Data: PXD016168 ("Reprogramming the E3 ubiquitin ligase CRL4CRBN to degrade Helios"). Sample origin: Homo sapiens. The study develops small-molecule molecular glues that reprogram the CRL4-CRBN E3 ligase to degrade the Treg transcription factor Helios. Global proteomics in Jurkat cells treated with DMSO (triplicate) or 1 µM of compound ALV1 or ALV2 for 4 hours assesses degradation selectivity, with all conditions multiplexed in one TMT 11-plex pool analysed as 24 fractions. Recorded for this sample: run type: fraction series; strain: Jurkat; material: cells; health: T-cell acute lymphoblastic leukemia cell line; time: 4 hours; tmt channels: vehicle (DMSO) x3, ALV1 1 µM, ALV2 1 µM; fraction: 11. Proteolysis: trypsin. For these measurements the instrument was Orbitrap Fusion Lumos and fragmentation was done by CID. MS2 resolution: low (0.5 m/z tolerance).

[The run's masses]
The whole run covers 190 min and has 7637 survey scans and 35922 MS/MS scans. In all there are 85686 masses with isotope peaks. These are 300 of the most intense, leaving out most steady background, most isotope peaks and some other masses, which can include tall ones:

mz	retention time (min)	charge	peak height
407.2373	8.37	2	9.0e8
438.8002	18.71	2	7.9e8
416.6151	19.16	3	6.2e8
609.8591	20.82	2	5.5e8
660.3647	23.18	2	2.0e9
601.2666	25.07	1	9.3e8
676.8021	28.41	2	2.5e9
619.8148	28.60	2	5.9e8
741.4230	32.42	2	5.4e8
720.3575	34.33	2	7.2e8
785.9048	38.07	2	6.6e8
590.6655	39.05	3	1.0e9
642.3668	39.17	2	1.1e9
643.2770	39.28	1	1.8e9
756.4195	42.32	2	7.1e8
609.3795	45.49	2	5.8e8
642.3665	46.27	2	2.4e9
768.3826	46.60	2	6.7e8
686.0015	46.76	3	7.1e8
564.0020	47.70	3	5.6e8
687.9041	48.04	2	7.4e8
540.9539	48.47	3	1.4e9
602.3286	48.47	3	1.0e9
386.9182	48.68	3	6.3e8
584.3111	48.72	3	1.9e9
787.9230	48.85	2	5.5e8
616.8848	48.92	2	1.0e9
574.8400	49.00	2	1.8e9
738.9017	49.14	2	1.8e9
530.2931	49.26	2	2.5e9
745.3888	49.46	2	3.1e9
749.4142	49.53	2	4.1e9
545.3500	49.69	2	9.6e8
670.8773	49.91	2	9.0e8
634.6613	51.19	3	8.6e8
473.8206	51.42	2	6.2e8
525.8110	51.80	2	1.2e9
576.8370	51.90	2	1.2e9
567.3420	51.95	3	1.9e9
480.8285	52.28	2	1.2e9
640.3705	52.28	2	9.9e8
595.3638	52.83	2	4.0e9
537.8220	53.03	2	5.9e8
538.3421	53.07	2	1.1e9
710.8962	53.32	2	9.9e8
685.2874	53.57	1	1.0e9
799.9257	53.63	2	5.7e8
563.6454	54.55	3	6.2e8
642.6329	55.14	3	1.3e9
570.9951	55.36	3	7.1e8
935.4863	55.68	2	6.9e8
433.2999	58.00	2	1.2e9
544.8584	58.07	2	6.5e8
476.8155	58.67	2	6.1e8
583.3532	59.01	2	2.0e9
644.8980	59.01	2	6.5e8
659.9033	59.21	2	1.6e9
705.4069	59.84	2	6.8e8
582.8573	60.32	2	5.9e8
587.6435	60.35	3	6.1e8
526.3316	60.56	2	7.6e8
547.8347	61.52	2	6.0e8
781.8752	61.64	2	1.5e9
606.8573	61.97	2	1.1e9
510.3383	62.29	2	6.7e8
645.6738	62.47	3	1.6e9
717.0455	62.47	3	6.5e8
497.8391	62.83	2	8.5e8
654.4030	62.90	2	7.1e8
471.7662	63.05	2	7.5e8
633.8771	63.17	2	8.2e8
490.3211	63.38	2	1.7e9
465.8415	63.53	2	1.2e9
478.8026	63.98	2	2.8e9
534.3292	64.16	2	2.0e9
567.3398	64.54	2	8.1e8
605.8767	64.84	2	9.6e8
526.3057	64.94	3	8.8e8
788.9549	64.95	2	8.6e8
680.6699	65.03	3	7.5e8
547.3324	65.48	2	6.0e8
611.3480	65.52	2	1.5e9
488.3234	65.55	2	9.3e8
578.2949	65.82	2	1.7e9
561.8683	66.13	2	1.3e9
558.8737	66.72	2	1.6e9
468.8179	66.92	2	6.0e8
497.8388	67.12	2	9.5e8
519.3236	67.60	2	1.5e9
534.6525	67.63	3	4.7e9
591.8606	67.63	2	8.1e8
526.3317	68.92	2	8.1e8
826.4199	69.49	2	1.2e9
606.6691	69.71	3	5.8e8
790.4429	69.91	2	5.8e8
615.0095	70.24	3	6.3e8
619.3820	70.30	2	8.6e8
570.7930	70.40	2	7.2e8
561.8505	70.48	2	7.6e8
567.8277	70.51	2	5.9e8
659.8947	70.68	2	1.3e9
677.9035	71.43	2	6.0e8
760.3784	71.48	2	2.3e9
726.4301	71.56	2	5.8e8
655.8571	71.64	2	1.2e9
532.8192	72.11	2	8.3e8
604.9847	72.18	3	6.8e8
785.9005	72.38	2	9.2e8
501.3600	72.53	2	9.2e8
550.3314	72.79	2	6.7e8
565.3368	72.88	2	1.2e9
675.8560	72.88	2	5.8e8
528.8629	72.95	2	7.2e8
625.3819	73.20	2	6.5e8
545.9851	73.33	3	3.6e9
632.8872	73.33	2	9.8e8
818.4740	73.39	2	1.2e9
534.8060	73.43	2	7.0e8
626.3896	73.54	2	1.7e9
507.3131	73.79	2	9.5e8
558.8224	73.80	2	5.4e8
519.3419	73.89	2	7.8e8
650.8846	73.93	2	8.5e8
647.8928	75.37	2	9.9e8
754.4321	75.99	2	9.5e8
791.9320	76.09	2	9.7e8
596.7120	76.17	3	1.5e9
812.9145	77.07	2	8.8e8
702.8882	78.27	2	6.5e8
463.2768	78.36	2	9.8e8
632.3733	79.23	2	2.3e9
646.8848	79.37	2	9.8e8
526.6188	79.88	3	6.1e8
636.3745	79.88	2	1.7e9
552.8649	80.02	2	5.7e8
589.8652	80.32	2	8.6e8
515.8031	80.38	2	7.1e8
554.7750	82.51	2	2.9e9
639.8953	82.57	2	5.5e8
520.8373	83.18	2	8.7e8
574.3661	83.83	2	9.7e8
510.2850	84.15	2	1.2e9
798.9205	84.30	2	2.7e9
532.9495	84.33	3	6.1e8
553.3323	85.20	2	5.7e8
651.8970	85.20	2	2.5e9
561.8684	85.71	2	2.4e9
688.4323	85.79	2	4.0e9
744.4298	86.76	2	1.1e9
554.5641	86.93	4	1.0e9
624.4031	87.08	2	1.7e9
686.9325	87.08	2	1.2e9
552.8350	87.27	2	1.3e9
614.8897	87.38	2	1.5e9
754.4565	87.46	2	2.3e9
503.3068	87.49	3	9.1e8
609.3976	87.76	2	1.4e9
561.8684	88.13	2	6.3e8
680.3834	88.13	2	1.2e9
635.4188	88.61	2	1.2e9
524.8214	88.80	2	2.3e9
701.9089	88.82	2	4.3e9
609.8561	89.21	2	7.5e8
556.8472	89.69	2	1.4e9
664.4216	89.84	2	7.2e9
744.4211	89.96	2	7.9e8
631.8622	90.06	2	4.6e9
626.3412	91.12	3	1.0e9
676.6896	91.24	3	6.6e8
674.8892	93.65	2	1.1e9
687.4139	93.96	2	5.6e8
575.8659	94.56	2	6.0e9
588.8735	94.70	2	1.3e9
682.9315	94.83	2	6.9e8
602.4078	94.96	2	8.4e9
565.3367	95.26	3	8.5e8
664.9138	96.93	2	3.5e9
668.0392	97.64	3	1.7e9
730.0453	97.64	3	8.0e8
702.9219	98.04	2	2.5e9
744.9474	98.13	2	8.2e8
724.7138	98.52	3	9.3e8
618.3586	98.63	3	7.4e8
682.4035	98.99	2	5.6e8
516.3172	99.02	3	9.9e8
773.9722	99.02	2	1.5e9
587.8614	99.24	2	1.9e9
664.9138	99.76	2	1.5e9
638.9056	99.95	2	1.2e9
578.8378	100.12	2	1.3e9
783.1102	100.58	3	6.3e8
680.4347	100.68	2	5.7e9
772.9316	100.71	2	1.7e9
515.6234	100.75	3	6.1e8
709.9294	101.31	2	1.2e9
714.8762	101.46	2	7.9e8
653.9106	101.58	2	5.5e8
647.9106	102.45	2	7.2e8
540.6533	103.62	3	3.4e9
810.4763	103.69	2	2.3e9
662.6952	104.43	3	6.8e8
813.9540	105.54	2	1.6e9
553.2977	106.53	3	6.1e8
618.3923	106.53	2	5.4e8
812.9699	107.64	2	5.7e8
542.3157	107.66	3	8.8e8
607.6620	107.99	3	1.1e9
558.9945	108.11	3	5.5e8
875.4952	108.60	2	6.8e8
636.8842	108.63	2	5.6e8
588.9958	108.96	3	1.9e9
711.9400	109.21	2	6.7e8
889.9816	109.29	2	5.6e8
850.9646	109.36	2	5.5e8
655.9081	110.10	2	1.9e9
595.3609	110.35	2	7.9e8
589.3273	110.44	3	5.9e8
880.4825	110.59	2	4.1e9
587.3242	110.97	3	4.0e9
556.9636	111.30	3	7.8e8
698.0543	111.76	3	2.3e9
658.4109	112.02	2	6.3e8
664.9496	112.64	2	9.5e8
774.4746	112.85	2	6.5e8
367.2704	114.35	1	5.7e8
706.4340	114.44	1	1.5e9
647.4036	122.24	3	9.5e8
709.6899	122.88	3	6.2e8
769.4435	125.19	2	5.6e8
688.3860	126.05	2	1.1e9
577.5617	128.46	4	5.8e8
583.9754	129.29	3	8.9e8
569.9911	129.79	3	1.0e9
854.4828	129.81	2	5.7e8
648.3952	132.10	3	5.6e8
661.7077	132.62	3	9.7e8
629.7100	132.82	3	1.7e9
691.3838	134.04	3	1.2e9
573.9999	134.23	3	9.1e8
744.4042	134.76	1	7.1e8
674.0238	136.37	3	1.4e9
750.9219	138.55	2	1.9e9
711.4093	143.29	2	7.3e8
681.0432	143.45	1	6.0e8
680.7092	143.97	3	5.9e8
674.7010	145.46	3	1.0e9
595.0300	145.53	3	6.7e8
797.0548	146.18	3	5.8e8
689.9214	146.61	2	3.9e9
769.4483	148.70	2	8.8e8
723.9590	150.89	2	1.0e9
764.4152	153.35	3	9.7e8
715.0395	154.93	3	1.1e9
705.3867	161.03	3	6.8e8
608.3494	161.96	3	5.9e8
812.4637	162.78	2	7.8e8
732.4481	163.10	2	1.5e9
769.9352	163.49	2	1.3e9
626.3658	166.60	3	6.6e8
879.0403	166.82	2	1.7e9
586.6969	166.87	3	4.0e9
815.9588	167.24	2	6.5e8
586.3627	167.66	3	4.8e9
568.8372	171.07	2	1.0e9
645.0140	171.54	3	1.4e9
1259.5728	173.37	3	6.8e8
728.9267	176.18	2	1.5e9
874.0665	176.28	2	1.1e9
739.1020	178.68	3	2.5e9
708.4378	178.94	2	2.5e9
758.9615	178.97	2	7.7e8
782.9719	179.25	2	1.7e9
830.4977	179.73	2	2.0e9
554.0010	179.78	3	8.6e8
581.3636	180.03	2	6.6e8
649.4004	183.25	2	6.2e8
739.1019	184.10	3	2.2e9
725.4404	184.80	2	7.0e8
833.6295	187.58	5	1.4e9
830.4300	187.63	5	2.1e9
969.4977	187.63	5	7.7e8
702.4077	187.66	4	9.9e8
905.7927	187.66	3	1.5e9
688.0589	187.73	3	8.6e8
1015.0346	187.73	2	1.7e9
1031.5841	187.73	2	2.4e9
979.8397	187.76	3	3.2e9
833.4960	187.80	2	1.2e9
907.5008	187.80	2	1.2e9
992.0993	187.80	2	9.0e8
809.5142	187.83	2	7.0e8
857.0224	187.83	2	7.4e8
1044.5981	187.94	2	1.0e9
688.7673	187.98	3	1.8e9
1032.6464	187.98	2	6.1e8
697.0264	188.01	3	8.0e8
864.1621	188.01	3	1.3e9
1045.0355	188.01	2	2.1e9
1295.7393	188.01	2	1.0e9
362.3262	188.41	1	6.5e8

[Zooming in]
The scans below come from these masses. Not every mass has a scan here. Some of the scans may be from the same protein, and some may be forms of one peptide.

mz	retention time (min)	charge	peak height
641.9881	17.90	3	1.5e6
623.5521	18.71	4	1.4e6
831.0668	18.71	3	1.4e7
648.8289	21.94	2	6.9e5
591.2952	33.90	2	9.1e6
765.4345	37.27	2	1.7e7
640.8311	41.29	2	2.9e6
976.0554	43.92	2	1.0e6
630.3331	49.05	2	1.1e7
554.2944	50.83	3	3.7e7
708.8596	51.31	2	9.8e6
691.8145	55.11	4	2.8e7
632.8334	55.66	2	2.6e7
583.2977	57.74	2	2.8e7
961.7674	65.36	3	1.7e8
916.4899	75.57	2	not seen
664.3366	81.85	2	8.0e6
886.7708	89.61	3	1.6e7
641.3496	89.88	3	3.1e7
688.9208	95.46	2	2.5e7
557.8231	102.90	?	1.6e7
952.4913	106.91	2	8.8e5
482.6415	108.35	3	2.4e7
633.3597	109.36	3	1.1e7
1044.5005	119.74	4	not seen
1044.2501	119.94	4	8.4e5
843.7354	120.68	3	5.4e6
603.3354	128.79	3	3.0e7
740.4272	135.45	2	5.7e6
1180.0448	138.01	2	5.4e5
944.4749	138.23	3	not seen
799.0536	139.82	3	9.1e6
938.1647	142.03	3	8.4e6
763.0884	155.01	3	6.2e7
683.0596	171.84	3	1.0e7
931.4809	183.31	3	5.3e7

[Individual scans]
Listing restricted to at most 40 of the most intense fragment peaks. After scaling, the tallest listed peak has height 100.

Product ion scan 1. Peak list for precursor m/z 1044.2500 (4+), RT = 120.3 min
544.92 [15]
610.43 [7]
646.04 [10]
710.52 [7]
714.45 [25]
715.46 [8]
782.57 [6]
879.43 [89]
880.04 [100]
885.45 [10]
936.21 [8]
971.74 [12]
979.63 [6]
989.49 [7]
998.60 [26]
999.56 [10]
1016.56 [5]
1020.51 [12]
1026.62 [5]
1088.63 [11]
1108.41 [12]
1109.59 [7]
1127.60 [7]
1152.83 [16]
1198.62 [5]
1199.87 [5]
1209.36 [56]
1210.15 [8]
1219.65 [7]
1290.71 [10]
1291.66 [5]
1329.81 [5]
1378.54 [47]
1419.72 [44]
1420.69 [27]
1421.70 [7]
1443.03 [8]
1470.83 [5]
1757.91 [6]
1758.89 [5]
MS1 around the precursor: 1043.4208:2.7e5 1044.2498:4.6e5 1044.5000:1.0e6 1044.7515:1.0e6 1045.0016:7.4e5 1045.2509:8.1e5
Peptide matches:
* [TMT6plex]-DQSEATQVMAEPGEGGSETVALPPPPPSEEGGVPQDAAGR - 90%
Assignments: 544.92: b8^2 | 610.43: b9^2 | 646.04: b10^2 | 710.52: b11^2 | 714.45: y7 | 715.46: y7 M+1 | 782.57: y16^2 | 879.43: y18^2 | 936.21: y19^2 | 971.74: y20^2 | 989.49: b7 | 1088.63: b8 | 1152.83: b21^2 | 1209.36: b22^2 | 1219.65: b9 | 1290.71: b10 | 1291.66: b10 M+1 | 1329.81: y28^2 | 1378.54: y29^2 | 1419.72: b11 | 1420.69: b11 M+1 | 1443.03: y30^2 or b27-H2O^2 | 1757.91: y18 | 1758.89: y18 M+1

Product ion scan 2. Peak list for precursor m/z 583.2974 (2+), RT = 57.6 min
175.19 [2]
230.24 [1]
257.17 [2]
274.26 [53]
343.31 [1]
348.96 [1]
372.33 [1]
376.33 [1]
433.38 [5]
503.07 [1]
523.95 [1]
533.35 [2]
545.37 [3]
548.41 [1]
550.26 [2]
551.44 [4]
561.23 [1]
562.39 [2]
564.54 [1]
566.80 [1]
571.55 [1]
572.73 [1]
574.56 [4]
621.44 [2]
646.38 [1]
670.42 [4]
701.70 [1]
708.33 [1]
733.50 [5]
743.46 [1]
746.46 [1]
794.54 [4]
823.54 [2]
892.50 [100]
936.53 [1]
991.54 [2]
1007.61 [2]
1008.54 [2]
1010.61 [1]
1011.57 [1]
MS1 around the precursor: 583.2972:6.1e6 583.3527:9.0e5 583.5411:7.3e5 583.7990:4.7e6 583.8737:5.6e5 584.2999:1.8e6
Peptide matches:
* [TMT6plex]-WETMDVR - 95%
Assignments: 175.19: y1 | 257.17: y2-NH3 | 274.26: y2 | 545.37: b2 | 574.56: precursor-H2O^2 | 733.50: y6-NH3 | 892.50: b5 | 991.54: b6

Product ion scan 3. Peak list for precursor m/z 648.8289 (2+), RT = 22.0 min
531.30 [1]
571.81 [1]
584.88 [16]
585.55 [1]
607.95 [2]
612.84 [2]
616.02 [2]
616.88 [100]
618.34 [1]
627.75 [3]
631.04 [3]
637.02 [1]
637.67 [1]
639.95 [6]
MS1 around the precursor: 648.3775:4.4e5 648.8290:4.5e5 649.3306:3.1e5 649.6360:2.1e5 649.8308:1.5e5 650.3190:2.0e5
Peptide matches:
* [TMT6plex]-M[Oxidation]M[Oxidation]LEEQVR - 90%
Assignments: 639.95: precursor-H2O^2

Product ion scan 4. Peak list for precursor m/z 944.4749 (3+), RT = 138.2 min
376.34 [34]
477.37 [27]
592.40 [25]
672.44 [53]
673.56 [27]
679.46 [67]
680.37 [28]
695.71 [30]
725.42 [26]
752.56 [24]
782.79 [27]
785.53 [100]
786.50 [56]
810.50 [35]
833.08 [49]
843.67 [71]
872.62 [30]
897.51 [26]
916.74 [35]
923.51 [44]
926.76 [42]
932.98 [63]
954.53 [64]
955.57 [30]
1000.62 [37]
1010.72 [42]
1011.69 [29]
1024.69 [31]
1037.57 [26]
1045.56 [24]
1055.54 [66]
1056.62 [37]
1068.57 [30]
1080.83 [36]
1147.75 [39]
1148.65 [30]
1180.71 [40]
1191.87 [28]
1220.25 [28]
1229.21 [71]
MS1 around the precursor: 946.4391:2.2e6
Peptide matches:
* [TMT6plex]-NSQILSQFNQNC[Carbamidomethyl]ITGSMSDTK[TMT6plex] - 99%
Assignments: 376.34: y1 | 477.37: y2 | 592.40: y3 | 672.44: b4 | 673.56: b4 M+1 | 679.46: y4 | 680.37: y4 M+1 | 695.71: b10^2 | 752.56: b11^2 | 785.53: b5 | 786.50: b5 M+1 | 810.50: y5 | 872.62: b6 | 897.51: y6 | 916.74: y14^2 | 954.53: y7 | 955.57: y7 M+1 | 1000.62: b7 | 1037.57: y8-H2O | 1055.54: y8 | 1056.62: y8 M+1 | 1080.83: y17^2 | 1147.75: b8 | 1148.65: b8 M+1

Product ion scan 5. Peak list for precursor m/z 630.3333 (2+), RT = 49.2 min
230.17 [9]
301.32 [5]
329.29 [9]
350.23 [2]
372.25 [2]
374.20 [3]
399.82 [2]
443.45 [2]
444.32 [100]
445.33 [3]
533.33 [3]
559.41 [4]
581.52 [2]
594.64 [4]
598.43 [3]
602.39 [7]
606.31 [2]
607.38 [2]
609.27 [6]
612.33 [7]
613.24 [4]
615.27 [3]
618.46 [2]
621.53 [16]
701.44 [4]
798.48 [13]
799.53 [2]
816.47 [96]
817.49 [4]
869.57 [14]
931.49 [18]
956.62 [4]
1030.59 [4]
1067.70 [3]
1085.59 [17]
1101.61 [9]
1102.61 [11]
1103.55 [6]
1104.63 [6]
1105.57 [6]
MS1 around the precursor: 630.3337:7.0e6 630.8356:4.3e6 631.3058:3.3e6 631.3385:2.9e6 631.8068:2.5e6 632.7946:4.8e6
Peptide matches:
* [TMT6plex]-VDWPAASER - 99%
Assignments: 301.32: a1 | 329.29: b1 | 374.20: y3-NH3 | 444.32: b2 | 533.33: y5 | 602.39: a3 | 621.53: precursor-H2O^2 | 798.48: b5 | 799.53: b5 M+1 | 816.47: y7 | 817.49: y7 M+1 | 869.57: b6 | 931.49: y8 | 956.62: b7 | 1067.70: b8-H2O | 1085.59: b8

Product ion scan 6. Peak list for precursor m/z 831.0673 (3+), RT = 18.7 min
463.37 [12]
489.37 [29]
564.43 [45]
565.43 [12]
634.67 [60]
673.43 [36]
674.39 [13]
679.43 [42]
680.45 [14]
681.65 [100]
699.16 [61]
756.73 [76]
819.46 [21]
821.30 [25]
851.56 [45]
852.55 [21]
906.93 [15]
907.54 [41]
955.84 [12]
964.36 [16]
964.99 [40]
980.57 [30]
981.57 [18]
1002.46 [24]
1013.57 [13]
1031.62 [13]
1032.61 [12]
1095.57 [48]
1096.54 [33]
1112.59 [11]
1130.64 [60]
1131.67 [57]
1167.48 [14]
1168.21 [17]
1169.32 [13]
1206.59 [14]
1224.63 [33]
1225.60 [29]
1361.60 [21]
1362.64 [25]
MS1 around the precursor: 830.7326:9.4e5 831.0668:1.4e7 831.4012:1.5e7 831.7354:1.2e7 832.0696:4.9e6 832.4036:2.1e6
Peptide matches:
* [TMT6plex]-SATPSPSSSVHEDEGDDTSK[TMT6plex] - 99%
Assignments: 463.37: y2 | 489.37: b3 | 564.43: y3 | 565.43: y3 M+1 | 634.67: b11^2 | 673.43: b5 | 674.39: b5 M+1 | 679.43: y4 | 680.45: y4 M+1 | 681.65: y10^2 | 699.16: b12^2 | 756.73: b13^2 | 821.30: b14^2 | 851.56: y6 | 852.55: y6 M+1 | 906.93: b16^2 | 964.36: b17^2 | 980.57: y7 | 981.57: y7 M+1 | 1013.57: b9-H2O | 1031.62: b9 | 1095.57: y8 | 1096.54: y8 M+1 | 1130.64: b10 | 1206.59: y9-H2O | 1224.63: y9 | 1225.60: y9 M+1 | 1361.60: y10

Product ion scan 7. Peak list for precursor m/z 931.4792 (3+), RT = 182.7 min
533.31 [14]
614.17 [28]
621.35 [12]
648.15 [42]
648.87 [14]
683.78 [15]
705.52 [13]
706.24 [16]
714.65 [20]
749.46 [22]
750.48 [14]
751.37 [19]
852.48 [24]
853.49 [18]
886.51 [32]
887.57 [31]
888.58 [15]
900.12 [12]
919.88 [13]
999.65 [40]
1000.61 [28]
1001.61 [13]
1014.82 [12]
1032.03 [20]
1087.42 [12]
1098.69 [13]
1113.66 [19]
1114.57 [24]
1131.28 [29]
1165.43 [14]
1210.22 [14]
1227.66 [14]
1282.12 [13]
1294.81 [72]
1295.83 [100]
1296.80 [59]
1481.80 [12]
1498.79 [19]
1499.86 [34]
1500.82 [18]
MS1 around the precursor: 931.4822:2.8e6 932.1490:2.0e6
Peptide matches:
* [TMT6plex]-TSDSMTFNLNSAPVVLHQEFLGR - 99%
Assignments: 533.31: b3 | 621.35: y5 | 648.15: y11^2 | 683.78: y12^2 | 705.52: b11-H2O^2 | 714.65: b11^2 | 749.46: y6 | 751.37: b5 | 852.48: b6 | 886.51: y7 | 999.65: y8 | 1000.61: y8 M+1 | 1087.42: y19^2 | 1098.69: y9 | 1113.66: b8 | 1294.81: y11 | 1481.80: b12-NH3 | 1498.79: b12

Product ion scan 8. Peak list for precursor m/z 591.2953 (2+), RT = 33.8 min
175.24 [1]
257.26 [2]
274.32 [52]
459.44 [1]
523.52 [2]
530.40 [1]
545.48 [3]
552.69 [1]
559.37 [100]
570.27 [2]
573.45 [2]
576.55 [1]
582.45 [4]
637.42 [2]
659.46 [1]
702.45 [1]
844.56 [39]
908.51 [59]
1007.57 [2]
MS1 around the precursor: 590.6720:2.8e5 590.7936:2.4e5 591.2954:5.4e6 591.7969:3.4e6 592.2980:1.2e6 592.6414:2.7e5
Against scan 2, this peptide measures about 16.00 Da heavier. Shared peaks include scan 2's b2, y1 and y2. Shifted by that mass: scan 2's b5 to 908.51, b6 to 1007.57.
Peptide matches:
* [TMT6plex]-WETM[Oxidation]DVR - 99%
Assignments: 175.24: y1 | 274.32: y2 | 545.48: b2 | 582.45: precursor-H2O^2 | 908.51: b5 | 1007.57: b6

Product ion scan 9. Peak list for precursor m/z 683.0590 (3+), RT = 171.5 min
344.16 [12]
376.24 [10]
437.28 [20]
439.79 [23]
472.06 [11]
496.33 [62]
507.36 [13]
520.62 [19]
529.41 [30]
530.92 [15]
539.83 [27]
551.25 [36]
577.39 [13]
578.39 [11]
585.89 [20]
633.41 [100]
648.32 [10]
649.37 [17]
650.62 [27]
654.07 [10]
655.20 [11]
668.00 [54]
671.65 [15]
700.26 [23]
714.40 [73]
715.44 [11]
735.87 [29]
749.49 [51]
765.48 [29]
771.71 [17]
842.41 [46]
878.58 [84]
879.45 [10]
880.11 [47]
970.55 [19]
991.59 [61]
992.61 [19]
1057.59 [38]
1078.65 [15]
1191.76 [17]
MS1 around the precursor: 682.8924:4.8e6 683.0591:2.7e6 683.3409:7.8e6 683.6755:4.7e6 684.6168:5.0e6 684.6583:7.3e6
Peptide matches:
* [TMT6plex]-RPAQFLPEMVAAMK[TMT6plex] - 99%
Assignments: 376.24: y1 | 472.06: b6^2 | 507.36: y2 | 520.62: b7^2 | 649.37: y4 | 650.62: b9^2 | 700.26: b10^2 | 735.87: b11^2

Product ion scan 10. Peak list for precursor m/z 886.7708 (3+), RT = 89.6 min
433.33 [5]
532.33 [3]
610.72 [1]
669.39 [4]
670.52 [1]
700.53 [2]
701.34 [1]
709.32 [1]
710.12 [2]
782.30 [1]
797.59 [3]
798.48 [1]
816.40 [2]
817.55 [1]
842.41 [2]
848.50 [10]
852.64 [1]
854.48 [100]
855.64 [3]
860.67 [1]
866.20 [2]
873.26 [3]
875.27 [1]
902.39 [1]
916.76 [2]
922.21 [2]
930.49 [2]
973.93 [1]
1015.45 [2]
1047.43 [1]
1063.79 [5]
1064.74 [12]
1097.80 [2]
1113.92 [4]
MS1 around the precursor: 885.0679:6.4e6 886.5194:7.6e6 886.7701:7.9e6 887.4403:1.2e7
Peptide matches:
* [TMT6plex]-HTFS[Phospho]GVASVESSSGEAFHVGK[TMT6plex] - 35%
* [TMT6plex]-HTFSGVAS[Phospho]VESSSGEAFHVGK[TMT6plex] - 15%
* [TMT6plex]-HTFSGVASVESSS[Phospho]GEAFHVGK[TMT6plex] - 10%
* [TMT6plex]-HTFSGVASVES[Phospho]SSGEAFHVGK[TMT6plex] - 10%
Assignments (top candidate): 433.33: y2 | 532.33: y3 | 669.39: y4 | 670.52: y4 M+1 | 854.48: precursor-H3PO4^3 | 873.26: b16-H3PO4^2 | 1015.45: b18-H3PO4^2 | 1064.74: b19-H3PO4^2 | 1113.92: b19^2

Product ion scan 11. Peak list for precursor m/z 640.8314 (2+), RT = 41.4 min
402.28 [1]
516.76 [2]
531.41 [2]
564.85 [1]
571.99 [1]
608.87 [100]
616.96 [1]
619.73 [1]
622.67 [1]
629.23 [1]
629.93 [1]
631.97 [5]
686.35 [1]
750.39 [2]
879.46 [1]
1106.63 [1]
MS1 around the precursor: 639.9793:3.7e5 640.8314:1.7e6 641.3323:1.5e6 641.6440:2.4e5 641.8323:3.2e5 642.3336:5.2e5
Peptide matches:
* [TMT6plex]-M[Oxidation]MLEEQVR - 45%
* [TMT6plex]-MM[Oxidation]LEEQVR - 45%
Assignments (top candidate): 402.28: y3 | 531.41: y4 | 631.97: precursor-H2O^2 | 750.39: b4 | 879.46: b5

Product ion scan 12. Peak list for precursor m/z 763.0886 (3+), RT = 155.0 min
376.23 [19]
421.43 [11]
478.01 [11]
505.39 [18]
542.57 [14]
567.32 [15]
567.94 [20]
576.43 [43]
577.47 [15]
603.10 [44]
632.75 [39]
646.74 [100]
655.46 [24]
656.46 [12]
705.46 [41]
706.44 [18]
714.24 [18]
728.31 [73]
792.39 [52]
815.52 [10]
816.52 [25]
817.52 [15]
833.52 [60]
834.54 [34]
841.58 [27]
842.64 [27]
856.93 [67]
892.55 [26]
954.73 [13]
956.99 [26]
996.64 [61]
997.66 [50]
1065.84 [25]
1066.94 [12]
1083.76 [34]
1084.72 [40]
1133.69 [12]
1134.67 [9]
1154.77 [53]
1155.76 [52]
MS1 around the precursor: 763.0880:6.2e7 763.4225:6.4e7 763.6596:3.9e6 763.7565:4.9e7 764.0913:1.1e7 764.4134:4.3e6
Peptide matches:
* [TMT6plex]-LQALWLEAHYQEAEK[TMT6plex] - 99%
Assignments: 376.23: y1 | 421.43: b5^2 | 478.01: b6^2 | 505.39: y2 | 542.57: b7^2 | 567.32: y7^2 | 576.43: y3 | 577.47: y3 M+1 | 603.10: y8^2 | 646.74: b9^2 | 655.46: b4 | 656.46: b4 M+1 | 705.46: y4 | 706.44: y4 M+1 | 728.31: b10^2 | 792.39: b11^2 | 815.52: y5-H2O | 816.52: y5-NH3 | 817.52: y5-NH3 M+1 | 833.52: y5 | 834.54: y5 M+1 | 841.58: b5 | 856.93: b12^2 | 954.73: b6 | 956.99: b14^2 | 996.64: y6 | 997.66: y6 M+1 | 1083.76: b7 | 1133.69: y7 | 1134.67: y7 M+1 | 1154.77: b8

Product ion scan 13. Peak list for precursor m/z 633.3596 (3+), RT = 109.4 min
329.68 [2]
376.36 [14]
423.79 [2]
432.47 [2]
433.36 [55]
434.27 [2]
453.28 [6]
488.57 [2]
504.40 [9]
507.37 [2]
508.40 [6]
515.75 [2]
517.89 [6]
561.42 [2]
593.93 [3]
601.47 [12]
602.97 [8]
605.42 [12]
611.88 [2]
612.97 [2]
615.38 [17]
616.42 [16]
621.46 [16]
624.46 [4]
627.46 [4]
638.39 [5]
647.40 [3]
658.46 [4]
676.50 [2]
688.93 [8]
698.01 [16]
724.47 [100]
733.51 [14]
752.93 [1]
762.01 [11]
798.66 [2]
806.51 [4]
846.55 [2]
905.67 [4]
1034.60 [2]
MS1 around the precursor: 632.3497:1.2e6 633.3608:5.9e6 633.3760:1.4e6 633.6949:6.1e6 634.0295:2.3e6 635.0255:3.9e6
Peptide matches:
* [TMT6plex]-QFSTLVESTATAGK[TMT6plex] - 99%
Assignments: 376.36: y1 | 433.36: y2 | 434.27: y2 M+1 | 453.28: b6^2 | 504.40: y3 | 517.89: b7^2 | 602.97: b9-H2O^2 | 605.42: y4 | 611.88: b9^2 | 627.46: precursor-H2O^3 | 638.39: b10-H2O^2 | 647.40: b10^2 | 658.46: y5-H2O | 676.50: y5 | 724.47: b12-H2O^2 | 733.51: b12^2 | 762.01: b13^2 or y13-H2O^2 | 806.51: b5 | 905.67: b6 | 1034.60: b7

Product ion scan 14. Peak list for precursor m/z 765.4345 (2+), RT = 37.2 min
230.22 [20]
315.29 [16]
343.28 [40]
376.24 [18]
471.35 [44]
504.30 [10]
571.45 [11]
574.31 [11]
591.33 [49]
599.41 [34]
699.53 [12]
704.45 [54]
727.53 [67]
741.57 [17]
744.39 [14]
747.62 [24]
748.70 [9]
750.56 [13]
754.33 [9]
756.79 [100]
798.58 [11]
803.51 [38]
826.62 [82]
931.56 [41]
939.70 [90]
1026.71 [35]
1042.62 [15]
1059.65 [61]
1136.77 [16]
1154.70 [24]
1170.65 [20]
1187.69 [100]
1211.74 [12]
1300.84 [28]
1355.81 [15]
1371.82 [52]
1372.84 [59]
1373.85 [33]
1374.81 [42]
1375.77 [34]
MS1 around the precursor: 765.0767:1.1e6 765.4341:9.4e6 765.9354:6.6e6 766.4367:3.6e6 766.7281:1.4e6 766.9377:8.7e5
Peptide matches:
* [TMT6plex]-LQQQVLSQGSGR - 99%
Assignments: 315.29: a1 | 343.28: b1 | 376.24: y4 | 471.35: b2 | 504.30: y5 | 571.45: a3 | 574.31: y6-NH3 | 591.33: y6 | 599.41: b3 | 699.53: a4 | 704.45: y7 | 727.53: b4 | 756.79: precursor-H2O^2 | 798.58: a5 | 803.51: y8 | 826.62: b5 | 931.56: y9 | 939.70: b6 | 1026.71: b7 | 1042.62: y10-NH3 | 1059.65: y10 | 1136.77: b8-H2O | 1154.70: b8 | 1170.65: y11-NH3 | 1187.69: y11 | 1211.74: b9 | 1355.81: b11

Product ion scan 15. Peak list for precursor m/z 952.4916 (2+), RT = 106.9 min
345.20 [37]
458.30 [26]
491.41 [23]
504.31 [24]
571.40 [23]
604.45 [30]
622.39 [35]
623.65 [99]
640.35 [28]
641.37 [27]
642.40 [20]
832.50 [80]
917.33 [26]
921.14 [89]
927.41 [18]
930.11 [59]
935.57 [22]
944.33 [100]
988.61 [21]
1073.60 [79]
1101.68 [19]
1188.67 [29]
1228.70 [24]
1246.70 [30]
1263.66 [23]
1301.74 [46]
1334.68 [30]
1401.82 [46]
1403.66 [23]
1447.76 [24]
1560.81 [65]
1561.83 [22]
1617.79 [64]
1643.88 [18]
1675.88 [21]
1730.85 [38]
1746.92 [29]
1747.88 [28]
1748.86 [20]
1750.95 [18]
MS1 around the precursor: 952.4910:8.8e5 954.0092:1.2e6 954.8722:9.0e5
Peptide matches:
* [TMT6plex]-DLLANC[Carbamidomethyl]AIQGDLESR - 99%
Assignments: 345.20: b1 | 458.30: b2 | 504.31: y4 | 571.40: b3 | 642.40: b4 | 917.33: y8 | 944.33: precursor-NH3^2 | 988.61: y9 | 1228.70: b9

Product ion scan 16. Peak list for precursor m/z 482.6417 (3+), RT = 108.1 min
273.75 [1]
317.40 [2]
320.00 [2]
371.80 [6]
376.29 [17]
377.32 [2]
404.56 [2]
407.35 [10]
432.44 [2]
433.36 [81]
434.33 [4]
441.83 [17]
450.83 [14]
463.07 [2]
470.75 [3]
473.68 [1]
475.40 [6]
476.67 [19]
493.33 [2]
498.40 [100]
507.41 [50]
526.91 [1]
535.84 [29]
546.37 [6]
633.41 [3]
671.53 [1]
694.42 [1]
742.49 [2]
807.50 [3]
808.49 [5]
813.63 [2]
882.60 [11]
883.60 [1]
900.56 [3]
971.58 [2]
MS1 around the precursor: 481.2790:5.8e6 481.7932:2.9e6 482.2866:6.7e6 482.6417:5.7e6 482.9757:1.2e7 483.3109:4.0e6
Peptide matches:
* [TMT6plex]-ASILGAASIGK[TMT6plex] - 99%
Assignments: 371.80: b6^2 | 376.29: y1 | 377.32: y1 M+1 | 407.35: b7^2 | 433.36: y2 | 434.33: y2 M+1 | 441.83: b8-H2O^2 | 450.83: b8^2 | 476.67: precursor-H2O^3 | 498.40: b9-H2O^2 | 507.41: b9^2 | 535.84: b10^2 | 546.37: y3 | 633.41: y4 | 671.53: b5 | 742.49: b6 | 813.63: b7 | 882.60: b8-H2O | 883.60: b8-H2O M+1 | 900.56: b8

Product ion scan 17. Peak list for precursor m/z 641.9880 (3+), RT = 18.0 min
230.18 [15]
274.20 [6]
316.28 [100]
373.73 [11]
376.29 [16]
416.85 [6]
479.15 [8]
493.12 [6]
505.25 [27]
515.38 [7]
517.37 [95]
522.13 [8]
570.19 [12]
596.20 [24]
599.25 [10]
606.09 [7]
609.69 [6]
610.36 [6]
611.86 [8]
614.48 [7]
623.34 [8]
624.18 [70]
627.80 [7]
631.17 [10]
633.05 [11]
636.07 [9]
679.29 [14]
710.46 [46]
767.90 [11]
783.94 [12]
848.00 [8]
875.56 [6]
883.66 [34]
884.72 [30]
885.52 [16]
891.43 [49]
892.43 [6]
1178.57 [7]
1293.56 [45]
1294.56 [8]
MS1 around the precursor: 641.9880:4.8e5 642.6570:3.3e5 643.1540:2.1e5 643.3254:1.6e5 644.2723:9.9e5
Peptide matches:
* [TMT6plex]-C[Carbamidomethyl]DSSPDSAEDVRK[TMT6plex] - 99%
Assignments: 316.28: y6^3 or y3^2 | 373.73: y4^2 | 376.29: y1 | 505.25: b2 | 515.38: y2-NH3 | 517.37: y7^2 | 623.34: y9^2 | 636.07: precursor-H2O^3 | 679.29: b4 | 710.46: y11^2 | 767.90: y12^2 | 875.56: y5 | 891.43: b6 | 892.43: b6 M+1 | 1178.57: b9 | 1293.56: b10 | 1294.56: b10 M+1

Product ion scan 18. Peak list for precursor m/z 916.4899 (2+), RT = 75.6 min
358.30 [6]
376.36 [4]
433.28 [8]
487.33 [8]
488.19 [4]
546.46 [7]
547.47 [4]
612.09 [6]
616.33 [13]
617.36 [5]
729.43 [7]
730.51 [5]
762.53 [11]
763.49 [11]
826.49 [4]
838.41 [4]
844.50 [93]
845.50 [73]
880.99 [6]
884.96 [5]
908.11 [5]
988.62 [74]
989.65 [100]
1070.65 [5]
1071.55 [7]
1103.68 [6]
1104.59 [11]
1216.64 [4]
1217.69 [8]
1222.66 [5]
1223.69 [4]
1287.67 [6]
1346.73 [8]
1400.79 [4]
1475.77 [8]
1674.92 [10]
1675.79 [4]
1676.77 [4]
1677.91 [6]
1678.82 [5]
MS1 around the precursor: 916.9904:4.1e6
Peptide matches:
* [TMT6plex]-QEELDPESELGK[TMT6plex] - 99%
Assignments: 376.36: y1 | 433.28: y2 | 487.33: b2 | 488.19: b2 M+1 | 546.46: y3 | 616.33: b3 | 617.36: b3 M+1 | 729.43: b4 | 762.53: y5 | 826.49: b5-H2O | 844.50: b5 | 988.62: y7 | 1070.65: b7 | 1103.68: y8 | 1216.64: y9

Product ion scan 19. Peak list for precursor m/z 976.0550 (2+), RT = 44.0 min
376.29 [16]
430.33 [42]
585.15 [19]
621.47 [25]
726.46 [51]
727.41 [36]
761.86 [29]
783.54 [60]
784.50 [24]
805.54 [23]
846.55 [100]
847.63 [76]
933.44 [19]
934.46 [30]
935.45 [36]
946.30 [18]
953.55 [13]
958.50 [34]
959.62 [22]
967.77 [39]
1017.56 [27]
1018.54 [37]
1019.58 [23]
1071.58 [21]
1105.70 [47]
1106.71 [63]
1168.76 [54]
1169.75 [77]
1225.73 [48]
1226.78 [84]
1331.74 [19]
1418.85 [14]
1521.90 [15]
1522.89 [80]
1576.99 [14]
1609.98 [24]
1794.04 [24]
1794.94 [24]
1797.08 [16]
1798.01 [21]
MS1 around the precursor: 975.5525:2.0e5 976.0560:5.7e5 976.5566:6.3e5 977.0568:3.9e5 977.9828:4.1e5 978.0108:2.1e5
Peptide matches:
* [TMT6plex]-LSPAQGPPQPQSSAK[TMT6plex] - 99%
Assignments: 376.29: y1 | 430.33: b2 | 585.15: y9^2 | 621.47: y4 | 726.46: b5 | 761.86: y13^2 | 783.54: b6 | 784.50: b6 M+1 | 846.55: y6 | 1071.58: y8 | 1105.70: b9 | 1168.76: y9 | 1225.73: y10 | 1521.90: y13

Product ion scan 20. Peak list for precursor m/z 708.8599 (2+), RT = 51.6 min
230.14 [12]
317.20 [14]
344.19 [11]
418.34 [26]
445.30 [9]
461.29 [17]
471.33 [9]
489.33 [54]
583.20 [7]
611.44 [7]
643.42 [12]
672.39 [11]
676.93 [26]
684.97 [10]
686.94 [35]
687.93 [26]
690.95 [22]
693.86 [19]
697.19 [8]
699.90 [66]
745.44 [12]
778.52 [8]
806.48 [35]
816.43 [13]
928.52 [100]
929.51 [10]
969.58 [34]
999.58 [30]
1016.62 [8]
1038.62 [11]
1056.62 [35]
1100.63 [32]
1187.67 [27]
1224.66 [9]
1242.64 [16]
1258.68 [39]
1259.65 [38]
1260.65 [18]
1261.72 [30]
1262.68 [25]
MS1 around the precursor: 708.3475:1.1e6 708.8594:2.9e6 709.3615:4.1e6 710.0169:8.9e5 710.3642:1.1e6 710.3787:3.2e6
Peptide matches:
* [TMT6plex]-STAPGYYSWR - 99%
Assignments: 317.20: b1 | 344.19: y2-NH3 | 418.34: b2 | 461.29: a3 | 471.33: b3-H2O | 489.33: b3 | 611.44: y4 | 643.42: b5 | 699.90: precursor-H2O^2 | 778.52: a6 | 806.48: b6 | 928.52: y7 | 929.51: y7 M+1 | 969.58: b7 | 999.58: y8 | 1038.62: b8-H2O | 1056.62: b8 | 1100.63: y9 | 1224.66: b9-H2O | 1242.64: b9

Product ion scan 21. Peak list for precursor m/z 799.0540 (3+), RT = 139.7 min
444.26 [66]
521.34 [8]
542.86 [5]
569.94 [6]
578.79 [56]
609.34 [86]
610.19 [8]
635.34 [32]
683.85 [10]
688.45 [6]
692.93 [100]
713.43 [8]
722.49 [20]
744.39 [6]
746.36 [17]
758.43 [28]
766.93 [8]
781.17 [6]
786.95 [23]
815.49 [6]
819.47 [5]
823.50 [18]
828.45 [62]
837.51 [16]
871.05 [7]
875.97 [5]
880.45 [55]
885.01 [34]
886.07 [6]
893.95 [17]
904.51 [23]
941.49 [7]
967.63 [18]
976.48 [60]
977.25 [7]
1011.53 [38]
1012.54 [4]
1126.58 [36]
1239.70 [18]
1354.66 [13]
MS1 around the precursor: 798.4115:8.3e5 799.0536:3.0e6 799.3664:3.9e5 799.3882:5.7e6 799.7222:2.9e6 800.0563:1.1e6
Peptide matches:
* [TMT6plex]-VDPFTDHDLDMGTIPSYSR - 99%
Assignments: 444.26: b2 | 521.34: b7^2 | 578.79: b8^2 | 609.34: y5 | 610.19: y5 M+1 | 635.34: b9^2 | 683.85: b10-H2O^2 or y18-H2O^3 | 688.45: b4 | 692.93: b10^2 | 722.49: y6 | 746.36: y13^2 | 758.43: b11^2 | 786.95: b12^2 | 823.50: y7 | 828.45: b13-H2O^2 | 837.51: b13^2 | 880.45: y8 | 885.01: b14-H2O^2 | 893.95: b14^2 | 904.51: b6 | 967.63: y17-H2O^2 | 976.48: y17^2 | 1011.53: y9 | 1012.54: y9 M+1 | 1126.58: y10 | 1239.70: y11 | 1354.66: y12

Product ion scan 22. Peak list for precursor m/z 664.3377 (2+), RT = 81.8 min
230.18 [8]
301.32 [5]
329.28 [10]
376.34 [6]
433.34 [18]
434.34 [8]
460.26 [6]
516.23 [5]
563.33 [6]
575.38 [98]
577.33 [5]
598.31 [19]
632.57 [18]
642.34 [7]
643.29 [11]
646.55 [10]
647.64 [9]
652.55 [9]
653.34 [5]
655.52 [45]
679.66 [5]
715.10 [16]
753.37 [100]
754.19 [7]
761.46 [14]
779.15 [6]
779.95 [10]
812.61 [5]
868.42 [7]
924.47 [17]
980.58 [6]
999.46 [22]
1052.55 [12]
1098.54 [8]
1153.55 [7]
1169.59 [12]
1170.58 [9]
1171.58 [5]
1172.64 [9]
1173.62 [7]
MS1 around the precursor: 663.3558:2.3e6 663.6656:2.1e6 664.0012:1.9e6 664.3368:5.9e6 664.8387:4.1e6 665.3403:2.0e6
Peptide matches:
* [TMT6plex]-VMDWYQTR - 99%
Assignments: 301.32: a1 | 329.28: b1 | 460.26: b2 | 575.38: b3 | 655.52: precursor-H2O^2 | 753.37: y5 | 754.19: y5 M+1 | 761.46: b4 | 868.42: y6 | 924.47: b5 | 999.46: y7 | 1052.55: b6 | 1153.55: b7

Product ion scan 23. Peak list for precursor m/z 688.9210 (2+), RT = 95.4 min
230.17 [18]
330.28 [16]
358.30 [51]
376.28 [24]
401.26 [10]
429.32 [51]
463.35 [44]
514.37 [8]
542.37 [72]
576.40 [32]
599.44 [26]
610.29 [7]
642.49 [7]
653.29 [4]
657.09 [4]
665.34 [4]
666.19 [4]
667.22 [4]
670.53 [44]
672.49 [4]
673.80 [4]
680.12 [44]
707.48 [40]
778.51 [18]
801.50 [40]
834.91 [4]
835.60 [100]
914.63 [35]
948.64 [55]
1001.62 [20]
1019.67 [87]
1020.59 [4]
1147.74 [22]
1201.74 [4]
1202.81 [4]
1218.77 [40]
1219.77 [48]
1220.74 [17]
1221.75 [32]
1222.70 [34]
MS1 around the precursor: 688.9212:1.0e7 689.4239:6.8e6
Peptide matches:
* [TMT6plex]-QALGAMLSK[TMT6plex] - 99%
Assignments: 330.28: a1 | 358.30: b1 | 376.28: y1 | 401.26: a2 | 429.32: b2 | 463.35: y2 | 514.37: a3 | 542.37: b3 | 576.40: y3 | 599.44: b4 | 642.49: a5 | 653.29: b5-NH3 | 670.53: b5 | 680.12: precursor-H2O^2 | 707.48: y4 | 778.51: y5 | 801.50: b6 | 835.60: y6 | 914.63: b7 | 948.64: y7 | 1001.62: b8 | 1019.67: y8 | 1020.59: y8 M+1

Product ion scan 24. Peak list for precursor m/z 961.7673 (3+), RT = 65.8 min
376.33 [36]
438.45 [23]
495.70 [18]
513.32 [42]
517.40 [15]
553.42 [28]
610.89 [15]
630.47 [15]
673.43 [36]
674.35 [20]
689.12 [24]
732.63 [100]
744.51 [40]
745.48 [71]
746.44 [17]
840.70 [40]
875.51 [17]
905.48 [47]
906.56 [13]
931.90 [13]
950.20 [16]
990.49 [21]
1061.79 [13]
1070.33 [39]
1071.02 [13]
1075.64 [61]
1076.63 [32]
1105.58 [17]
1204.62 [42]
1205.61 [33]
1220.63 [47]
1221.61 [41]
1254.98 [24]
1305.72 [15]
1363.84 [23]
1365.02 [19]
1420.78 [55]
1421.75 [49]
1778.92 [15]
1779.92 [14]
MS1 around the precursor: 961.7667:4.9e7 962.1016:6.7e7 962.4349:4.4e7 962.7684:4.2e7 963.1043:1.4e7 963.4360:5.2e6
Peptide matches:
* [TMT6plex]-GTELDC[Carbamidomethyl]GIETDSGVDDDMAC[Carbamidomethyl]HK[TMT6plex] - 99%
Assignments: 376.33: y1 | 438.45: y5^2 | 495.70: y6^2 | 513.32: y2 | 517.40: b3 | 553.42: y7^2 | 610.89: y8^2 | 630.47: b4 | 673.43: y3 | 674.35: y3 M+1 | 689.12: y10^2 | 732.63: y11^2 | 744.51: y4 | 745.48: b5 | 746.44: b5 M+1 | 840.70: y13^2 | 875.51: y5 | 905.48: b6 | 906.56: b6 M+1 | 990.49: y6 | 1061.79: b18-H2O^2 or y17-NH3^2 | 1070.33: y17^2 or b18^2 | 1075.64: b8 | 1076.63: b8 M+1 | 1105.58: y7 | 1204.62: b9 | 1205.61: b9 M+1 | 1220.63: y8 | 1221.61: y8 M+1 | 1254.98: b21^2 | 1305.72: b10 | 1420.78: b11 | 1421.75: b11 M+1 | 1778.92: b15 | 1779.92: b15 M+1

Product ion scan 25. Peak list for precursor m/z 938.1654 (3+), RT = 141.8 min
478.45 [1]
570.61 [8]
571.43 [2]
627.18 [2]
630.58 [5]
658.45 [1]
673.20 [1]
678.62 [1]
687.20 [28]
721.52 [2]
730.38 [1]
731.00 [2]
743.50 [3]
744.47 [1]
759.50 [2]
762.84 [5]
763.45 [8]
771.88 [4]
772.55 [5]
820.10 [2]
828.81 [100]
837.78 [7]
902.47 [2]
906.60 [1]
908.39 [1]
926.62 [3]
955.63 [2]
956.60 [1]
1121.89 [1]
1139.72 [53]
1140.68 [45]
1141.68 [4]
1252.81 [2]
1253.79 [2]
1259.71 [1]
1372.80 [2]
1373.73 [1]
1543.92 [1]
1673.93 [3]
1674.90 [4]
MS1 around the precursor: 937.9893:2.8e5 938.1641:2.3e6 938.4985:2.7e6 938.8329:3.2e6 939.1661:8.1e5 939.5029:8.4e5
Peptide matches:
* [TMT6plex]-EPTSVSENEGISTIPSPVTSPVLSR - 90%
Assignments: 570.61: y11^2 | 630.58: b10^2 | 658.45: y6 | 687.20: b11^2 | 743.50: b5 | 744.47: b5 M+1 | 759.50: y7 | 771.88: b13-H2O^2 | 828.81: b14-H2O^2 | 837.78: b14^2 | 955.63: y9 | 956.60: y9 M+1 | 1139.72: y11 | 1140.68: y11 M+1 | 1252.81: y12 | 1259.71: b10 | 1673.93: b14

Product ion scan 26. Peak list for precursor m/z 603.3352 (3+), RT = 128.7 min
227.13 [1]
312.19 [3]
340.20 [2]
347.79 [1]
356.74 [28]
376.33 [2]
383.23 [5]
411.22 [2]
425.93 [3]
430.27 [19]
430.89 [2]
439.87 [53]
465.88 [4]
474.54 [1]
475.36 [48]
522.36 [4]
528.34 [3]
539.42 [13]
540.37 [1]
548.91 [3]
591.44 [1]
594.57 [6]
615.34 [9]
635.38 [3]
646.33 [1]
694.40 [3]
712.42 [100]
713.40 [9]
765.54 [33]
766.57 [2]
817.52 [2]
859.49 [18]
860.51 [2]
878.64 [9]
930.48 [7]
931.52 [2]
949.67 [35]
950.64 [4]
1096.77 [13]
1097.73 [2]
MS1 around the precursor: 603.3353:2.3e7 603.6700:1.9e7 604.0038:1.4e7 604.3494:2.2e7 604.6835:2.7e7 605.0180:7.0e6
Peptide matches:
* [TMT6plex]-PVLPELAFPSSEHR - 99%
Assignments: 312.19: y2 | 356.74: y6^2 | 430.27: y7^2 | 439.87: b6^2 | 465.88: y8^2 | 475.36: b7^2 | 522.36: y9^2 | 528.34: y4 | 539.42: b3 | 540.37: b3 M+1 | 548.91: b8^2 | 615.34: y5 | 635.38: y11^2 | 694.40: y6-H2O | 712.42: y6 | 713.40: y6 M+1 | 765.54: b5 | 766.57: b5 M+1 | 817.52: b13^2 | 859.49: y7 | 860.51: y7 M+1 | 878.64: b6 | 930.48: y8 | 931.52: y8 M+1 | 949.67: b7 | 950.64: b7 M+1 | 1096.77: b8 | 1097.73: b8 M+1

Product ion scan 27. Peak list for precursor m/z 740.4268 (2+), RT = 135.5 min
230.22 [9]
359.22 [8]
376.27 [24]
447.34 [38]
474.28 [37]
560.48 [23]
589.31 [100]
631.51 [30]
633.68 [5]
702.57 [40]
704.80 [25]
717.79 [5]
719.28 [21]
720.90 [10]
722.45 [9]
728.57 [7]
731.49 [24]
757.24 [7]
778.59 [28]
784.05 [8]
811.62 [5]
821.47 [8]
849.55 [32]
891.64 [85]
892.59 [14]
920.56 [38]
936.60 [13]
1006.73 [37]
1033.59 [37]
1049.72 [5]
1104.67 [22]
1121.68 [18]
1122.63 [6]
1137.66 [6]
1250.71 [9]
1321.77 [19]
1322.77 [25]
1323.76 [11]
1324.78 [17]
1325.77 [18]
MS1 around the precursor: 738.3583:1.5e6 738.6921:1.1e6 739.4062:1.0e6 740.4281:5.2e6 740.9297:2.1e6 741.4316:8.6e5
Peptide matches:
* [TMT6plex]-EDDLFAIAK[TMT6plex] - 99%
Assignments: 359.22: b1 | 376.27: y1 | 447.34: y2 | 474.28: b2 | 560.48: y3 | 589.31: b3 | 631.51: y4 | 702.57: b4 | 731.49: precursor-H2O^2 | 778.59: y5 | 821.47: a5 | 849.55: b5 | 891.64: y6 | 892.59: y6 M+1 | 920.56: b6 | 1006.73: y7 | 1033.59: b7 | 1104.67: b8 | 1121.68: y8 | 1122.63: y8 M+1

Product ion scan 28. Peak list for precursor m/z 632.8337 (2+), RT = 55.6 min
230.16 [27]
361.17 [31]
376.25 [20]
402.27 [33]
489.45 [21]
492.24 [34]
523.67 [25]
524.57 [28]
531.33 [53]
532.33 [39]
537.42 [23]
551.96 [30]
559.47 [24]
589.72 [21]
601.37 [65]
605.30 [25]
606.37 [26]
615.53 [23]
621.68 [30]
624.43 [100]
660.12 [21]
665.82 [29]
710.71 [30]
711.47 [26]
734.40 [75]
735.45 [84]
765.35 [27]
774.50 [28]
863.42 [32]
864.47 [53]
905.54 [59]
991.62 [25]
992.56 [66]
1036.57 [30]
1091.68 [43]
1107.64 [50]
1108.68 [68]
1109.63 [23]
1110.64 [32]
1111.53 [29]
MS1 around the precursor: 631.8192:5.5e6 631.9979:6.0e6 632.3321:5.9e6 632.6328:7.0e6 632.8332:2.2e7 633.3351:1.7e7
Peptide matches:
* [TMT6plex]-MMLEEQVR - 99%
Assignments: 361.17: b1 | 402.27: y3 | 492.24: b2 | 531.33: y4 | 605.30: b3 | 734.40: b4 | 863.42: b5 | 991.62: b6

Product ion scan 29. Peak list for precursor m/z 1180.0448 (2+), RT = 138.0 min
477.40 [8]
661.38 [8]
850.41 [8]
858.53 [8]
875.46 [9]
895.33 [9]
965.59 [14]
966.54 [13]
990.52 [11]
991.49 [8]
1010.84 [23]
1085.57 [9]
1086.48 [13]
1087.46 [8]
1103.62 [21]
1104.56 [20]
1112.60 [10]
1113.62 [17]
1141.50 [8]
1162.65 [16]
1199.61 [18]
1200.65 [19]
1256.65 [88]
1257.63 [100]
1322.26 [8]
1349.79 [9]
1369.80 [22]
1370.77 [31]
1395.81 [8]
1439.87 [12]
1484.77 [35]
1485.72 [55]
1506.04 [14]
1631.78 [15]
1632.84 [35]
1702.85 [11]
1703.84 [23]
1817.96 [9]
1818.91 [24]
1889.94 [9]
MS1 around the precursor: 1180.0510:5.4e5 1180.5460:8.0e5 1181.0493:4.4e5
Peptide matches:
* GEVNAADAFDIGSFDEEDTK[TMT6plex] - 99%
Assignments: 477.40: y2 | 850.41: y5 | 858.53: b9-NH3 | 875.46: b9 | 965.59: y6 | 990.52: b10 | 991.49: b10 M+1 | 1085.57: b11-H2O | 1086.48: b11-NH3 | 1087.46: b11-NH3 M+1 | 1103.62: b11 | 1112.60: y7 | 1199.61: y8 | 1256.65: y9 | 1369.80: y10 | 1484.77: y11 | 1631.78: y12 | 1702.85: y13 | 1817.96: y14

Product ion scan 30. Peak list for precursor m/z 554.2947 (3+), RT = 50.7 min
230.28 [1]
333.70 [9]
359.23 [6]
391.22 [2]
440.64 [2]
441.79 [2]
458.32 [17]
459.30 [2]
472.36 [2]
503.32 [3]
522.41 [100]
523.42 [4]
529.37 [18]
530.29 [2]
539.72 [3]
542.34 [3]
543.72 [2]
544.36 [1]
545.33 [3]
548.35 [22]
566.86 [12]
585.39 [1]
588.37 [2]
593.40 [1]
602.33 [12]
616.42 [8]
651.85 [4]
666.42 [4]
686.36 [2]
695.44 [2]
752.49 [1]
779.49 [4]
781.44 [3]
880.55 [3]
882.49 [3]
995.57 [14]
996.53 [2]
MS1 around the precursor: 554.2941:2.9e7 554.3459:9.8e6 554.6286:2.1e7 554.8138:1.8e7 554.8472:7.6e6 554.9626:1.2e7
Peptide matches:
* [TMT6plex]-LC[Carbamidomethyl]IYTDHAVSPR - 99%
Assignments: 333.70: y6^2 | 359.23: y3 | 391.22: y7^2 | 441.79: y8^2 | 458.32: y4 | 459.30: y4 M+1 | 503.32: b2 | 529.37: y5 | 530.29: y5 M+1 | 548.35: precursor-H2O^3 | 566.86: b7^2 | 588.37: a3 | 602.33: b8^2 | 616.42: b3 | 651.85: b9^2 | 666.42: y6 | 686.36: b10-H2O^2 | 779.49: b4 | 781.44: y7 | 880.55: b5 | 882.49: y8 | 995.57: b6 | 996.53: b6 M+1

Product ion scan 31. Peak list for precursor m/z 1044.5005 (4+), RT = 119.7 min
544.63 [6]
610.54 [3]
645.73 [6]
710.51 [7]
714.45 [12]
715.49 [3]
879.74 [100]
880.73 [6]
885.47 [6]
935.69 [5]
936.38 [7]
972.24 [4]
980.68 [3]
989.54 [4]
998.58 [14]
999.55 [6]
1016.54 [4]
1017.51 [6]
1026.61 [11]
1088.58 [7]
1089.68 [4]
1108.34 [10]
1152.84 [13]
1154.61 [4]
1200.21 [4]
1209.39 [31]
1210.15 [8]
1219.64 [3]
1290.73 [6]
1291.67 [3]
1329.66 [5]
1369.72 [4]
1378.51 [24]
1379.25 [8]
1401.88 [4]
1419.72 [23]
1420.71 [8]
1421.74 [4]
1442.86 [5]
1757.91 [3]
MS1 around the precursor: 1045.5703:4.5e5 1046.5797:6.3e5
Peptide matches:
* [TMT6plex]-DQSEATQVMAEPGEGGSETVALPPPPPSEEGGVPQDAAGR at M+1 - 90%
Assignments: 714.45: y7 | 715.49: y7 M+1 | 879.74: y18^2 | 989.54: b7 | 1088.58: b8 | 1089.68: b8 M+1 | 1108.34: b20-H2O^2 | 1152.84: b21^2 | 1209.39: b22^2 | 1219.64: b9 | 1290.73: b10 | 1291.67: b10 M+1 | 1329.66: y28^2 | 1369.72: y14 | 1378.51: y29^2 | 1419.72: b11 | 1420.71: b11 M+1 | 1757.91: y18

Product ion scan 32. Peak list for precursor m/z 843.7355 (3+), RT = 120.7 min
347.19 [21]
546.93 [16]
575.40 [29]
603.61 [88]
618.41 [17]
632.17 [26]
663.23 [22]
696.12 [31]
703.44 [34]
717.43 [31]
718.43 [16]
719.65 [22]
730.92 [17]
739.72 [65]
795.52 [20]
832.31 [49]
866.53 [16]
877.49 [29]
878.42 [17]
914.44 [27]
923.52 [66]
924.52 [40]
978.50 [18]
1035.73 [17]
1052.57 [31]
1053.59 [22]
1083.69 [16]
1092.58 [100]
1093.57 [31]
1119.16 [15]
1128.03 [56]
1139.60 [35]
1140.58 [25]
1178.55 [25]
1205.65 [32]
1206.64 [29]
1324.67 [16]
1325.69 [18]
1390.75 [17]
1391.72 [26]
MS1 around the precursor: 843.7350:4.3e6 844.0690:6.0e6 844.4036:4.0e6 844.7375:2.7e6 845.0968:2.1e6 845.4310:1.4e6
Peptide matches:
* [TMT6plex]-SWDVC[Carbamidomethyl]SQLGQSEGYQDLATR - 99%
Assignments: 347.19: y3 | 546.93: b7^2 | 575.40: y5 | 618.41: b3 | 663.23: y12^2 | 696.12: b10^2 | 703.44: y6 | 717.43: b4 | 718.43: b4 M+1 | 719.65: y13^2 | 739.72: b11^2 | 832.31: b13^2 | 866.53: y7 | 877.49: b5 | 878.42: b5 M+1 | 923.52: y8 | 924.52: y8 M+1 | 1035.73: b16^2 | 1052.57: y9 | 1053.59: y9 M+1 | 1092.58: b7 | 1093.57: b7 M+1 | 1139.60: y10 | 1140.58: y10 M+1 | 1205.65: b8 | 1206.64: b8 M+1 | 1324.67: y12 | 1390.75: b10

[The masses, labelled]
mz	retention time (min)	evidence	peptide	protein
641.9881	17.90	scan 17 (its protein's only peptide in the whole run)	[TMT6plex]-C[Carbamidomethyl]DSSPDSAEDVRK[TMT6plex]	AHSG of Bos taurus, a contaminant (rests on one peptide)
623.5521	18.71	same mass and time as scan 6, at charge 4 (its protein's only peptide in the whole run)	[TMT6plex]-SATPSPSSSVHEDEGDDTSK[TMT6plex]	TOX (rests on one peptide)
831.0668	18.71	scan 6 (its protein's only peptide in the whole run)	[TMT6plex]-SATPSPSSSVHEDEGDDTSK[TMT6plex]	TOX (rests on one peptide)
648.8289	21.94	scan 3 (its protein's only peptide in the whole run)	[TMT6plex]-M[Oxidation]M[Oxidation]LEEQVR	TFAP4 (rests on one peptide)
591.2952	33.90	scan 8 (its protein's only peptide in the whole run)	[TMT6plex]-WETM[Oxidation]DVR	EEF1AKMT4 (or a close relative) (rests on one peptide)
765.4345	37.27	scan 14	[TMT6plex]-LQQQVLSQGSGR	SIX6
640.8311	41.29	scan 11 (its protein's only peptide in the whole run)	[TMT6plex]-M[Oxidation]MLEEQVR (site uncertain)	TFAP4 (rests on one peptide)
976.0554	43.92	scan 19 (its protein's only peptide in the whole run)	[TMT6plex]-LSPAQGPPQPQSSAK[TMT6plex]	WDR91 (rests on one peptide)
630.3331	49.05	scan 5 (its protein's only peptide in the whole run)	[TMT6plex]-VDWPAASER	DALRD3 (rests on one peptide)
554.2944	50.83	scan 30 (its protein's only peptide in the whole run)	[TMT6plex]-LC[Carbamidomethyl]IYTDHAVSPR	CCND3 (rests on one peptide)
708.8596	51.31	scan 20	[TMT6plex]-STAPGYYSWR	CASP3
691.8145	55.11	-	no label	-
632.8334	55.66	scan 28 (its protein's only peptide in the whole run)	[TMT6plex]-MMLEEQVR	TFAP4 (rests on one peptide)
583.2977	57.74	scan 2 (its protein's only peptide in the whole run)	[TMT6plex]-WETMDVR	EEF1AKMT4 (or a close relative) (rests on one peptide)
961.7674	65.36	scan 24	[TMT6plex]-GTELDC[Carbamidomethyl]GIETDSGVDDDMAC[Carbamidomethyl]HK[TMT6plex]	CASP3
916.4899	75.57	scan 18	[TMT6plex]-QEELDPESELGK[TMT6plex]	CARD11
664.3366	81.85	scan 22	[TMT6plex]-VMDWYQTR	NBAS
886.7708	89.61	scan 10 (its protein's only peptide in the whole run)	[TMT6plex]-HTFS[Phospho]GVASVESSSGEAFHVGK[TMT6plex] (only a guess)	AHSG of Bos taurus, a contaminant, if the peptide is right (rests on one peptide)
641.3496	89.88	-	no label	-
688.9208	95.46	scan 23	[TMT6plex]-QALGAMLSK[TMT6plex]	NELFCD
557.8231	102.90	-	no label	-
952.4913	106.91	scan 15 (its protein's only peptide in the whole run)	[TMT6plex]-DLLANC[Carbamidomethyl]AIQGDLESR	ACOT11 (rests on one peptide)
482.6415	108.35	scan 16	[TMT6plex]-ASILGAASIGK[TMT6plex]	DDHD1
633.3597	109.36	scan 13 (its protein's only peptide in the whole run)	[TMT6plex]-QFSTLVESTATAGK[TMT6plex]	TAF1B (rests on one peptide)
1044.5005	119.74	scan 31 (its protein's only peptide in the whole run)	[TMT6plex]-DQSEATQVMAEPGEGGSETVALPPPPPSEEGGVPQDAAGR at M+1	TSPYL1 (rests on one peptide)
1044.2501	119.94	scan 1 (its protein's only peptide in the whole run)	[TMT6plex]-DQSEATQVMAEPGEGGSETVALPPPPPSEEGGVPQDAAGR	TSPYL1 (rests on one peptide)
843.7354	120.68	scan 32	[TMT6plex]-SWDVC[Carbamidomethyl]SQLGQSEGYQDLATR	NBAS
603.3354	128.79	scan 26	[TMT6plex]-PVLPELAFPSSEHR	WASHC2C (or a close relative)
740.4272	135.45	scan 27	[TMT6plex]-EDDLFAIAK[TMT6plex]	WASHC2C (or a close relative)
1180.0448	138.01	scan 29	GEVNAADAFDIGSFDEEDTK[TMT6plex]	GRK2 (or a close relative)
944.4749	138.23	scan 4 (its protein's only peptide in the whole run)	[TMT6plex]-NSQILSQFNQNC[Carbamidomethyl]ITGSMSDTK[TMT6plex]	ETAA1 (rests on one peptide)
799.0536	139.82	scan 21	[TMT6plex]-VDPFTDHDLDMGTIPSYSR	CARD11
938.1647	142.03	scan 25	[TMT6plex]-EPTSVSENEGISTIPSPVTSPVLSR	DDHD1
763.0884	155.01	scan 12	[TMT6plex]-LQALWLEAHYQEAEK[TMT6plex]	SIX6
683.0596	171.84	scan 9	[TMT6plex]-RPAQFLPEMVAAMK[TMT6plex]	LRRC41
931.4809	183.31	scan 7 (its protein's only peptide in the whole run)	[TMT6plex]-TSDSMTFNLNSAPVVLHQEFLGR	PDSS2 (rests on one peptide)

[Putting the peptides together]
- Scans 12 and 14: 2 peptides of Homeobox protein SIX6 (SIX6, O95475). These scans cover residues 87-101 and 192-203 of its 246 residues.
- Scans 16 and 25: 2 peptides of Phospholipase DDHD1 (DDHD1, Q8NEL9). These scans cover residues 708-732 and 745-755 of its 900 residues.
- Scans 18 and 21: 2 peptides of Caspase recruitment domain-containing protein 11 (CARD11, Q9BXL7). These scans cover residues 819-837 and 945-956 of its 1154 residues.
- Scans 20 and 24: 2 peptides of Caspase-3 (CASP3, P42574). These scans cover residues 165-186 and 198-207 of its 277 residues.
- Scans 22 and 32: 2 peptides of NBAS subunit of NRZ tethering complex (NBAS, A2RRP1). These scans cover residues 842-849 and 1315-1334 of its 2371 residues.
- Scans 26 and 27: 2 peptides of WASH complex subunit 2C (WASHC2C, Q9Y4E1). These scans cover residues 670-678 and 981-994 of its 1341 residues. Each could also come from a close relative.